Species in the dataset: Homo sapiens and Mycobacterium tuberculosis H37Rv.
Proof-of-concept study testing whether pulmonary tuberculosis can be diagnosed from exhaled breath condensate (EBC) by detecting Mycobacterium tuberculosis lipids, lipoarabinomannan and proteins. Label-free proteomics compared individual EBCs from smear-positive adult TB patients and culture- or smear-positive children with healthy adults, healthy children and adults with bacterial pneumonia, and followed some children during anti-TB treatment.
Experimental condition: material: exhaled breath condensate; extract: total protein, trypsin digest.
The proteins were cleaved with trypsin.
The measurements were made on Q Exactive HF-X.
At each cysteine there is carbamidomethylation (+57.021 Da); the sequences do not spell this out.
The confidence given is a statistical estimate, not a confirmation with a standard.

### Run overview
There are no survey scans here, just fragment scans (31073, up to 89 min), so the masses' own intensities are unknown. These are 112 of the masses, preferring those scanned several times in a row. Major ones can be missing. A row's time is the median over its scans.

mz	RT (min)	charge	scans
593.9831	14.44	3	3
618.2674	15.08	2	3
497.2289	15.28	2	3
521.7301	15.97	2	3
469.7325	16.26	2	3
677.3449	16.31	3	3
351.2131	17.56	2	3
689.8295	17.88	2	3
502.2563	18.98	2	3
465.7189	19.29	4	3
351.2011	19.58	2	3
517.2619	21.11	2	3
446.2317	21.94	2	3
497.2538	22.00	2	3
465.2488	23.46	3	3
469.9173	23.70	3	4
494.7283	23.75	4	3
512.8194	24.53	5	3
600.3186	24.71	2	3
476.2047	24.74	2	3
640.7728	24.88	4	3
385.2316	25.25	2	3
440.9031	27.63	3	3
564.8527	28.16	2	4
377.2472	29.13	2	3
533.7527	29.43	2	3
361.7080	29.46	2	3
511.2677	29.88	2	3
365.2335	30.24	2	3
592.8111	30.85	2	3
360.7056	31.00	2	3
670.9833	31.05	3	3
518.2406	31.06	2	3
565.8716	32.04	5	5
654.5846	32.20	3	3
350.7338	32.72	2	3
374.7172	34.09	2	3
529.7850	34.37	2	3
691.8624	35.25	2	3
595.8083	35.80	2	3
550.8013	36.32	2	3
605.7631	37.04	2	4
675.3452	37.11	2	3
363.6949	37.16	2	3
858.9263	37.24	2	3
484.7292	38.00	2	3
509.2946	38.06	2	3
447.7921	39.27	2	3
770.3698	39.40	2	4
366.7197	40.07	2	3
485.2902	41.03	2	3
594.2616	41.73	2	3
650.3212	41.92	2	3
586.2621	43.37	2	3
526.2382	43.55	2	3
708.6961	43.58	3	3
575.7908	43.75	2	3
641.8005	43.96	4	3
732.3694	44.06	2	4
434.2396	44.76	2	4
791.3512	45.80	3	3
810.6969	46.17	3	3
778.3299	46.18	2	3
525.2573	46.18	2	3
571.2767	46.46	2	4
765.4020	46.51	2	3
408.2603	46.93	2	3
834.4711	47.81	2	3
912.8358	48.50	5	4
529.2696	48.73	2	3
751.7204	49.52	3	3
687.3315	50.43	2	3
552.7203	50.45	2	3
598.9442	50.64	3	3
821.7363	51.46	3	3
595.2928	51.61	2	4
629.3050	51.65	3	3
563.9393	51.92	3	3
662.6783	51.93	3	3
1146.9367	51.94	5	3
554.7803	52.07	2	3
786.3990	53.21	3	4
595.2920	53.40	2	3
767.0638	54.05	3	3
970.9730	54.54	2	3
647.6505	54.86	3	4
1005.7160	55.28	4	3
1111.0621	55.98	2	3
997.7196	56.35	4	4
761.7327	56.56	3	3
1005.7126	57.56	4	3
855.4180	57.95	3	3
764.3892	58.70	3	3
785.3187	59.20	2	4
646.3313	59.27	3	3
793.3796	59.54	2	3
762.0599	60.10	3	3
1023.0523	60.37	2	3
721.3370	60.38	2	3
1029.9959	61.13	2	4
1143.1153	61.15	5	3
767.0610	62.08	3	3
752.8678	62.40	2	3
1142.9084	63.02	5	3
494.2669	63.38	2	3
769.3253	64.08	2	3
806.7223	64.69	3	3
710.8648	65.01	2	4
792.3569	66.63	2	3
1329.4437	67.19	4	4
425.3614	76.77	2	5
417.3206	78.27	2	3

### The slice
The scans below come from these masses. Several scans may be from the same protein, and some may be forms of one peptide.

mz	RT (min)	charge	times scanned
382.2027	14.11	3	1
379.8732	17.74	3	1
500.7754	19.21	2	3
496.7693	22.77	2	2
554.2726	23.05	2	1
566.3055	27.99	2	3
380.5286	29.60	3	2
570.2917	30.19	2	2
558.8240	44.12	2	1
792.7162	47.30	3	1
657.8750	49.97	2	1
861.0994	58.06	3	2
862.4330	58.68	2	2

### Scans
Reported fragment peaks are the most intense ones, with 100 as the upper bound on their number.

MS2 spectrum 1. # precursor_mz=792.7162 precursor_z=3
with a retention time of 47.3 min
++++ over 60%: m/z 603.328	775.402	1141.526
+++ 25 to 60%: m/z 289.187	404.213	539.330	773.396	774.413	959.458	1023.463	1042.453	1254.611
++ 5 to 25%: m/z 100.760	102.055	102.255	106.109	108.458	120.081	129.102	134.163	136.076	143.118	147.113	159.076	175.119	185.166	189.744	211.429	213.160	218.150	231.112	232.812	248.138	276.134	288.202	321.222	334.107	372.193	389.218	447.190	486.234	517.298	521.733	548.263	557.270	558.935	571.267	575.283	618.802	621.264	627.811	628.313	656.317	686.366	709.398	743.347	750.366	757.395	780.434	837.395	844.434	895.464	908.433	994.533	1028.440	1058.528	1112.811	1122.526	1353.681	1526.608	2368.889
Assignments: {"175.12": "y1", "288.20": "y2", "603.33": "y5", "750.37": "y6", "837.40": "y7", "908.43": "y8", "1023.46": "y9", "1122.53": "y10", "656.32": "b6", "743.35": "b7", "1042.45": "b10", "521.73": "b10^2+", "1141.53": "b11", "571.27": "b11^2+", "1254.61": "b12", "627.81": "b12^2+", "1353.68": "b13", "539.33": "y5-CH4SO", "686.37": "y6-CH4SO", "773.40": "y7-CH4SO", "844.43": "y8-CH4SO", "959.46": "y9-CH4SO", "1058.53": "y10-CH4SO", "618.80": "b12-H2O^2+", "143.12": "a2", "120.08": "immonium F"}
Putative peptide: GISNFHSPSDVIVDASM[Oxidation]PAM[Oxidation]IR
Estimated confidence: 0.99

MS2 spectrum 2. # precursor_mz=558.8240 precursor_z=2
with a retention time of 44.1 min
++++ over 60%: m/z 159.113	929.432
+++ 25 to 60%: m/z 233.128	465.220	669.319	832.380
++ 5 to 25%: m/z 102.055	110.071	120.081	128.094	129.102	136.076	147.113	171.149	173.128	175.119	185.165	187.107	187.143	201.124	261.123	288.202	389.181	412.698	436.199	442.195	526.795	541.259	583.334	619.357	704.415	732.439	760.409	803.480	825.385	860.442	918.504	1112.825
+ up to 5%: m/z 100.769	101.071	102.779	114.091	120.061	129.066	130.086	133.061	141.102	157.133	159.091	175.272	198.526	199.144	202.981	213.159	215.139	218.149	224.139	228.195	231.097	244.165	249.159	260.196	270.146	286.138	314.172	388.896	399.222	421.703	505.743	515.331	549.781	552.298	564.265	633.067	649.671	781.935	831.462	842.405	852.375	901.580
Assignments: {"175.12": "y1", "288.20": "y2", "619.36": "y5", "732.44": "y6", "803.48": "y7", "918.50": "y8", "199.14": "b2", "314.17": "b3", "171.15": "a2", "136.08": "immonium Y"}
Putative peptide: VVDALYAPLR
Estimated confidence: 0.90

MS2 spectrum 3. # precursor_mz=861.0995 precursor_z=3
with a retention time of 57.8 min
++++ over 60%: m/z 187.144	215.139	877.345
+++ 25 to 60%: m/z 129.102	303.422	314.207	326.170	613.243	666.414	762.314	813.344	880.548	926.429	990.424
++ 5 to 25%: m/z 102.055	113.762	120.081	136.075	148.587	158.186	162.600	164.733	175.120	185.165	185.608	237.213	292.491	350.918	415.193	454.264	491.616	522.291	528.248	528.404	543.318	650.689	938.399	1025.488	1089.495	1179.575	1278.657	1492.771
Assignments: {"528.25": "y4", "762.31": "y6", "877.35": "y7", "990.42": "y8", "1089.50": "y9", "215.14": "b2", "314.21": "b3", "880.55": "b8", "129.10": "y1-H2O", "813.34": "y7-CH4SO", "926.43": "y8-CH4SO", "187.14": "a2", "326.17": "int PEV", "454.26": "int KPEV", "613.24": "int PLDDGD", "102.06": "immonium E", "120.08": "immonium F"}
Putative peptide: TIVLKPEVPLDDGDVIDSM[Oxidation]FM[Oxidation]SK
Estimated confidence: 0.90

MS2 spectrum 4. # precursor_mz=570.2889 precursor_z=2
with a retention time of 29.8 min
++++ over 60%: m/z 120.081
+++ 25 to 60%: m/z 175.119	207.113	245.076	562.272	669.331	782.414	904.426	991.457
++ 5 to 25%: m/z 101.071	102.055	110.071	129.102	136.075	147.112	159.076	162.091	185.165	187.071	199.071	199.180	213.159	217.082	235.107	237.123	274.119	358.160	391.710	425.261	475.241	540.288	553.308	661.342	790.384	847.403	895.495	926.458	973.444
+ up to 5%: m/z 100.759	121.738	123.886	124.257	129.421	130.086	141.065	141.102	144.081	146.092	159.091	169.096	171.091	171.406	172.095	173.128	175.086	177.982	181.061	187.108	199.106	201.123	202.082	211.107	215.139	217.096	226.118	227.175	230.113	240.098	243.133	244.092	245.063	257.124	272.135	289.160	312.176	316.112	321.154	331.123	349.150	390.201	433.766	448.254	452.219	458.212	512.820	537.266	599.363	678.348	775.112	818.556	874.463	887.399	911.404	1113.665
Assignments: {"175.12": "y1", "312.18": "y2", "425.26": "y3", "540.29": "y4", "669.33": "y5", "782.41": "y6", "391.71": "y6^2+", "895.50": "y7", "448.25": "y7^2+", "245.08": "b2", "358.16": "b3", "217.08": "a2", "102.06": "immonium E", "110.07": "immonium H"}
Putative peptide: DEIIEDLHR
Estimated confidence: 0.99
Another precursor seems to contribute: FSGGEVSWNR [z=2] - b2 235.11, y2 289.16, b4 349.15, y3 475.24, y4 562.27, y5 661.34, y6 790.38, y7 847.40, y8 904.43, y9 991.46

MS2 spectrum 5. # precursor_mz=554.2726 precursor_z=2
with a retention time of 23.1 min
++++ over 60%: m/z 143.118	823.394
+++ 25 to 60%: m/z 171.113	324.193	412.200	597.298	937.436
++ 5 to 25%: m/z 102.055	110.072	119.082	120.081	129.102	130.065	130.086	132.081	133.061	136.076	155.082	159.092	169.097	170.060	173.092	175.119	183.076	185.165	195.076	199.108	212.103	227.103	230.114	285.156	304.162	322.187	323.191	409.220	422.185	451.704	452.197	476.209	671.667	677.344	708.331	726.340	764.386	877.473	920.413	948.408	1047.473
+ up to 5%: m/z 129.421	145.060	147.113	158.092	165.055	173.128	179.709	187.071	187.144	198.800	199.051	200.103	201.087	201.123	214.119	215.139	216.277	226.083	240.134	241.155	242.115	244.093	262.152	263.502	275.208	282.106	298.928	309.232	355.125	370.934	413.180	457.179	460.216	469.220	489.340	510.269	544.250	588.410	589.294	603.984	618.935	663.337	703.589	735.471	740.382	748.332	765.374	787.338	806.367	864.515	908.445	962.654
Assignments: {"175.12": "y1", "262.15": "y2", "409.22": "y3", "510.27": "y4", "597.30": "y5", "726.34": "y6", "823.39": "y7", "412.20": "y7^2+", "937.44": "y8", "469.22": "y8^2+", "171.11": "b2", "285.16": "b3", "158.09": "y1-NH3", "708.33": "y6-H2O", "806.37": "y7-NH3", "920.41": "y8-NH3", "460.22": "y8-H2O^2+", "143.12": "a2", "199.11": "int PE-CO", "212.10": "int NP", "214.12": "int VN", "227.10": "int PE", "102.06": "immonium E", "120.08": "immonium F"}
Putative peptide: AVNPESTFSR
Estimated confidence: 0.99

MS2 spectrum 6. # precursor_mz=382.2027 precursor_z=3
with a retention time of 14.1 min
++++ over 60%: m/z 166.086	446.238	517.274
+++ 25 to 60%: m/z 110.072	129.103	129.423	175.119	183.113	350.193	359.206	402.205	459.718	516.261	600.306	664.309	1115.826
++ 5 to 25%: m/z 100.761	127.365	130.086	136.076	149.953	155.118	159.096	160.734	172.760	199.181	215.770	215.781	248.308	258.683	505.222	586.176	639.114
Assignments: {"175.12": "y1", "359.21": "y3", "446.24": "y4", "402.21": "y7^2+", "459.72": "y8^2+", "516.26": "y9^2+", "350.19": "b6^2+", "199.18": "a2"}
Putative peptide: LLDNDKSPSR
Estimated confidence: 0.99

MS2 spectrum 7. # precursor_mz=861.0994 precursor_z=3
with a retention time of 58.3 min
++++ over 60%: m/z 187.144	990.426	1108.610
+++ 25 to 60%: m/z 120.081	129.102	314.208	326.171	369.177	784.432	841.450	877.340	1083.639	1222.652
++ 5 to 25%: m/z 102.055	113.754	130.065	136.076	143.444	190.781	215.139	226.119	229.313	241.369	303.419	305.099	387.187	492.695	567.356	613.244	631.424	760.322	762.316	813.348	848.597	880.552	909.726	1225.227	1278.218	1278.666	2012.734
Assignments: {"762.32": "y6", "877.34": "y7", "990.43": "y8", "215.14": "b2", "314.21": "b3", "880.55": "b8", "129.10": "y1-H2O", "187.14": "a2", "326.17": "int PEV", "613.24": "int PLDDGD", "102.06": "immonium E", "120.08": "immonium F"}
Putative peptide: TIVLKPEVPLDDGDVIDSMFM[Dioxidation]SK
Estimated confidence: 0.20
Next best: TIVLKPEVPLDDGDVIDSM[Dioxidation]FMSK, 0.20
Localization is not certain.

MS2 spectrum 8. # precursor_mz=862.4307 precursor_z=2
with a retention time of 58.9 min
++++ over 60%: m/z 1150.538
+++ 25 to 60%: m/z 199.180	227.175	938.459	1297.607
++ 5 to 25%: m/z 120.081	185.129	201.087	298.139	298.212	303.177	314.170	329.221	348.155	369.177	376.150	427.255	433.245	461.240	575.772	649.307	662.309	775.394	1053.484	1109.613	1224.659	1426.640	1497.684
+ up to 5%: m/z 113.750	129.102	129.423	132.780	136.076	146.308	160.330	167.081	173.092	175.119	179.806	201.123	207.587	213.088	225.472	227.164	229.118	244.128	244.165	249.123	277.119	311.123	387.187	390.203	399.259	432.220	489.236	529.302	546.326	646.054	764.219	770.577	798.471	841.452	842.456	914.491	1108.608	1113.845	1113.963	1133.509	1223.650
Assignments: {"175.12": "y1", "303.18": "y2", "432.22": "y3", "662.31": "y5", "775.39": "y6", "938.46": "y7", "1053.48": "y8", "1150.54": "y9", "575.77": "y9^2+", "1297.61": "y10", "649.31": "y10^2+", "1426.64": "y11", "1497.68": "y12", "227.18": "b2", "298.21": "b3", "427.26": "b4", "1133.51": "y9-NH3", "199.18": "a2", "399.26": "a4", "173.09": "int AE-CO", "185.13": "int LA", "201.09": "int AE", "213.09": "int PD", "249.12": "int EF-CO", "277.12": "int EF", "314.17": "int LAE", "348.16": "int AEF", "376.15": "int PDY", "461.24": "int LAEF", "489.24": "int PDYL", "120.08": "immonium F", "136.08": "immonium Y"}
Putative peptide: ILAEFPDYLTEEQR
Estimated confidence: 0.99

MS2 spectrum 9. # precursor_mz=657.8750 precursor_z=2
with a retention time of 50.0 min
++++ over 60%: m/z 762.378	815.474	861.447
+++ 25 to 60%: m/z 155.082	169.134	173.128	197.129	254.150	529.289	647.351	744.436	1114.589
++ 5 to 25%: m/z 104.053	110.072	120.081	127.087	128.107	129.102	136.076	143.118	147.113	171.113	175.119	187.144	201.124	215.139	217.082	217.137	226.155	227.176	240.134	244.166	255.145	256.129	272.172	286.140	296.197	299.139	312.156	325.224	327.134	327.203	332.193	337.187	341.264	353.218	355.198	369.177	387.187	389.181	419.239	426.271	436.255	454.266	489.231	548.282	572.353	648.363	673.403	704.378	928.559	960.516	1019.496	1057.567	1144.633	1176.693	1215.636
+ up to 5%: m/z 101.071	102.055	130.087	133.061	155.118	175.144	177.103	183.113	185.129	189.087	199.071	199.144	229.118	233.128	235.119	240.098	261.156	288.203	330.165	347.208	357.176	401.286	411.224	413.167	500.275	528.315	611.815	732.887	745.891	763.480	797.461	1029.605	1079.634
Assignments: {"175.12": "y1", "288.20": "y2", "401.29": "y3", "572.35": "y5", "673.40": "y6", "744.44": "y7", "815.47": "y8", "928.56": "y9", "1029.61": "y10", "1144.63": "y11", "171.11": "b2", "286.14": "b3", "387.19": "b4", "500.28": "b5", "797.46": "y8-H2O", "369.18": "b4-H2O", "143.12": "a2", "312.16": "int LDT-H2O", "330.17": "int LDT"}
Putative peptide: GLDTIAATGNILR
Estimated confidence: 0.99
Another precursor seems to contribute: VTGPVVDVEFPR [z=2] - b2 201.12, y2 272.17, b4 355.20, y3 419.24, b5 454.27, y4 548.28, y5 647.35, y6 762.38, y7 861.45, y8 960.52, y9 1057.57, y10 1114.59, y11 1215.64

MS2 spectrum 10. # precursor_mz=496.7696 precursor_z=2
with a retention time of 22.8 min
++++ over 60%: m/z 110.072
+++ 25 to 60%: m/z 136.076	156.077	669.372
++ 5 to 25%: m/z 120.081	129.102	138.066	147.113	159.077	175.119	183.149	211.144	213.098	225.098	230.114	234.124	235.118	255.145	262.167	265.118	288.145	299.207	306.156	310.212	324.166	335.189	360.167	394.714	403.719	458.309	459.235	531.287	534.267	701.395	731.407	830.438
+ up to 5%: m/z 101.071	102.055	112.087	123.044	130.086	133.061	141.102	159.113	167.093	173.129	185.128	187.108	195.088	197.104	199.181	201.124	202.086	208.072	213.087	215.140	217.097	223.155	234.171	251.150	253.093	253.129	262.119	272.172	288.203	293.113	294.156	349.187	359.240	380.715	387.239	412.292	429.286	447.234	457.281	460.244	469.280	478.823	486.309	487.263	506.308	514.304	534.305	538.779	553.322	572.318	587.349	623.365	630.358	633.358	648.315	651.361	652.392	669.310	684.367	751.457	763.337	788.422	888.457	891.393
Assignments: {"156.08": "y1", "213.10": "y2", "360.17": "y3", "459.24": "y4", "572.32": "y5", "669.37": "y6", "335.19": "y6^2+", "403.72": "y7^2+", "447.23": "y8^2+", "187.11": "b2", "324.17": "b3", "534.31": "b5", "138.07": "y1-H2O", "195.09": "y2-H2O", "306.16": "b3-H2O", "159.11": "a2", "506.31": "a5", "183.15": "int PI-CO", "197.10": "int SH-CO", "211.14": "int PI", "225.10": "int SH", "235.12": "int HP", "310.21": "int PIV", "457.28": "int PIVF", "514.30": "int PIVFG", "110.07": "immonium H", "120.08": "immonium F"}
Putative peptide: VSHPIVFGH
Estimated confidence: 0.99

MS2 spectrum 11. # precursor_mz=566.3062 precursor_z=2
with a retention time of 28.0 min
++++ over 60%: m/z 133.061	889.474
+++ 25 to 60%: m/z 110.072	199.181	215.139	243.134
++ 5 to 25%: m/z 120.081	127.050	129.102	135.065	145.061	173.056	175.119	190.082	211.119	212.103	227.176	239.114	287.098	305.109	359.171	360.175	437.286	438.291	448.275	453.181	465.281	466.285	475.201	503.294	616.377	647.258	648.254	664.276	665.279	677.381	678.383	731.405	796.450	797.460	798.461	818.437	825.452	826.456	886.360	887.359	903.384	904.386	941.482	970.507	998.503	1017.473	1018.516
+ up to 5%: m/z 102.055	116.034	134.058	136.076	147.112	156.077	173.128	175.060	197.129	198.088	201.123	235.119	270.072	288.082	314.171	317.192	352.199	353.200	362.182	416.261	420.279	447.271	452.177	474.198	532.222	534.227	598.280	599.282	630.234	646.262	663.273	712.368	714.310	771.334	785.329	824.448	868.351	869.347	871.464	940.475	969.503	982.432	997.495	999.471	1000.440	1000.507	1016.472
Assignments: {"175.12": "y1", "317.19": "y3", "416.26": "y4", "503.29": "y5", "616.38": "y6", "731.41": "y7", "818.44": "y8", "889.47": "y9", "1018.52": "y10", "243.13": "b2", "314.17": "b3", "871.46": "y9-H2O", "1000.51": "y10-H2O", "215.14": "a2", "102.06": "immonium E"}
Putative peptide: IEASDISVAAR
Estimated confidence: 0.99

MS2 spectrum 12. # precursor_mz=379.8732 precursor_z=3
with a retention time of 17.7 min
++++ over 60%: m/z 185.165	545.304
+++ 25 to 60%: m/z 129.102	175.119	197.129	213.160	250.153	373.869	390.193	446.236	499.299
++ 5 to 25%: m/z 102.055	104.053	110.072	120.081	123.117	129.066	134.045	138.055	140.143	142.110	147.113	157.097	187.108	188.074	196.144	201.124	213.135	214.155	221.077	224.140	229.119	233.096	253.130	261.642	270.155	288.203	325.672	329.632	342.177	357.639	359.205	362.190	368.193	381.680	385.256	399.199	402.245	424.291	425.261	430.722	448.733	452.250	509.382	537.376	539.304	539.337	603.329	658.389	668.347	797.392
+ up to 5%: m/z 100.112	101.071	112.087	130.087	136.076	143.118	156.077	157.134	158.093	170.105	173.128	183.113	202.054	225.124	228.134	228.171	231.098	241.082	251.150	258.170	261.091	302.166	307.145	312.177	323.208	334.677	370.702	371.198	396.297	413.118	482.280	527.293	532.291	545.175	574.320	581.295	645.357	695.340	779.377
Assignments: {"175.12": "y1", "288.20": "y2", "425.26": "y3", "213.14": "y3^2+", "539.30": "y4", "270.16": "y4^2+", "668.35": "y5", "334.68": "y5^2+", "797.39": "y6", "399.20": "y6^2+", "448.73": "y7^2+", "158.09": "y1-NH3", "261.64": "y4-NH3^2+", "325.67": "y5-H2O^2+", "779.38": "y6-H2O", "390.19": "y6-H2O^2+", "224.14": "b2-H2O", "225.12": "b2-NH3", "323.21": "b3-H2O", "452.25": "b4-H2O", "581.30": "b5-H2O", "695.34": "b6-H2O", "101.07": "a1", "214.16": "a2", "373.87": "prec-H2O^3+", "102.06": "immonium E", "110.07": "immonium H", "112.09": "immonium R-NH3"}
Putative peptide: QLVEENHLR
Estimated confidence: 0.99

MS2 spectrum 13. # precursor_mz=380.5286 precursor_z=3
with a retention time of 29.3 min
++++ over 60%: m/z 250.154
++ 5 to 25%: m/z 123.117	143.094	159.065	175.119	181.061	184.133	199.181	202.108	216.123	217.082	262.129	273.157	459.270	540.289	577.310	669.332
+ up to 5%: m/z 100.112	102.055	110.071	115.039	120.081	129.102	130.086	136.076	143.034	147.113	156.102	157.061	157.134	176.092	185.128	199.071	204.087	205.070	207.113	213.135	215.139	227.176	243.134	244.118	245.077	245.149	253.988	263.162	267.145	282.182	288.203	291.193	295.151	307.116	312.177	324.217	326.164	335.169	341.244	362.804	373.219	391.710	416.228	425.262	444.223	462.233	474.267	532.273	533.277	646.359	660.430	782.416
The same neutral mass as scan 4, in a different charge state and at about the same time. Recurring here: that scan's b2, y1, y2, y3, y4, y5, y6 and y6^2+.
Assignments: {"175.12": "y1", "312.18": "y2", "425.26": "y3", "213.14": "y3^2+", "540.29": "y4", "669.33": "y5", "335.17": "y5^2+", "782.42": "y6", "391.71": "y6^2+", "245.08": "b2", "295.15": "y2-NH3", "326.16": "y5-H2O^2+", "217.08": "a2", "102.06": "immonium E", "110.07": "immonium H"}
Putative peptide: DEIIEDLHR
Estimated confidence: 0.99

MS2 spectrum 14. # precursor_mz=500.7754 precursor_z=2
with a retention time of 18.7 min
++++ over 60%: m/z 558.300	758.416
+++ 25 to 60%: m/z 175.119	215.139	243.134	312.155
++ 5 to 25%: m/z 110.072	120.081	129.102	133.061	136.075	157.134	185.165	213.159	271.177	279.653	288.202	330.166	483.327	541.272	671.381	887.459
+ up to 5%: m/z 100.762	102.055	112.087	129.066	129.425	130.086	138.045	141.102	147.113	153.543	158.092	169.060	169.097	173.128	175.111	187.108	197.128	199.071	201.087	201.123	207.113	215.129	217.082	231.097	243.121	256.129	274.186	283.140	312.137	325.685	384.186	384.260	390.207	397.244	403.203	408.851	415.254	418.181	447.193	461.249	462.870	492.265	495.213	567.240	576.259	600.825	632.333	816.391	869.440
Assignments: {"175.12": "y1", "390.21": "y3", "461.25": "y4", "558.30": "y5", "279.65": "y5^2+", "671.38": "y6", "758.42": "y7", "887.46": "y8", "243.13": "b2", "330.17": "b3", "158.09": "y1-NH3", "541.27": "y5-NH3", "869.44": "y8-H2O", "312.16": "b3-H2O", "215.14": "a2", "492.27": "prec-NH3^2+", "141.10": "int PA-CO", "169.10": "int PA", "173.13": "int SL-CO", "199.07": "int ES-H2O", "201.12": "int SL", "217.08": "int ES", "256.13": "int PAS", "384.19": "int PASQ", "102.06": "immonium E", "112.09": "immonium R-NH3"}
Putative peptide: IESLPASQR
Estimated confidence: 0.99

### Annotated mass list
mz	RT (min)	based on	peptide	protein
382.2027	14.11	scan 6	LLDNDKSPSR	icd-2
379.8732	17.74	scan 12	QLVEENHLR	icd-2
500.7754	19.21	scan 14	IESLPASQR	icd-2
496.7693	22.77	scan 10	VSHPIVFGH	icd-2
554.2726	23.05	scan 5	AVNPESTFSR	icd-2
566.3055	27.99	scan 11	IEASDISVAAR	icd-2
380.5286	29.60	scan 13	DEIIEDLHR	icd-2
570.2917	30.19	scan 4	DEIIEDLHR	icd-2
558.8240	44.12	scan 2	VVDALYAPLR	Conserved protein (I6YB49)
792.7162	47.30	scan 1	GISNFHSPSDVIVDASM[Oxidation]PAM[Oxidation]IR	icd-2
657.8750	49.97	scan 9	GLDTIAATGNILR	icd-2
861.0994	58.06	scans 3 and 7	TIVLKPEVPLDDGDVIDSM[Oxidation]FM[Oxidation]SK	icd-2
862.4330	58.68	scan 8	ILAEFPDYLTEEQR	icd-2

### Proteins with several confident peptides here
- Scans 1, 3, 4, 5, 6, 8, 9, 10, 11, 12, 13 and 14: 11 peptides of Isocitrate dehydrogenase [NADP] 2 (icd-2, O53611, Mycobacterium tuberculosis). These scans cover residues 39-63, 209-231, 263-271, 306-323, 339-360, 377-386, 538-550, 595-603 and 643-652 of its 745 residues. Scan 7 may belong here too.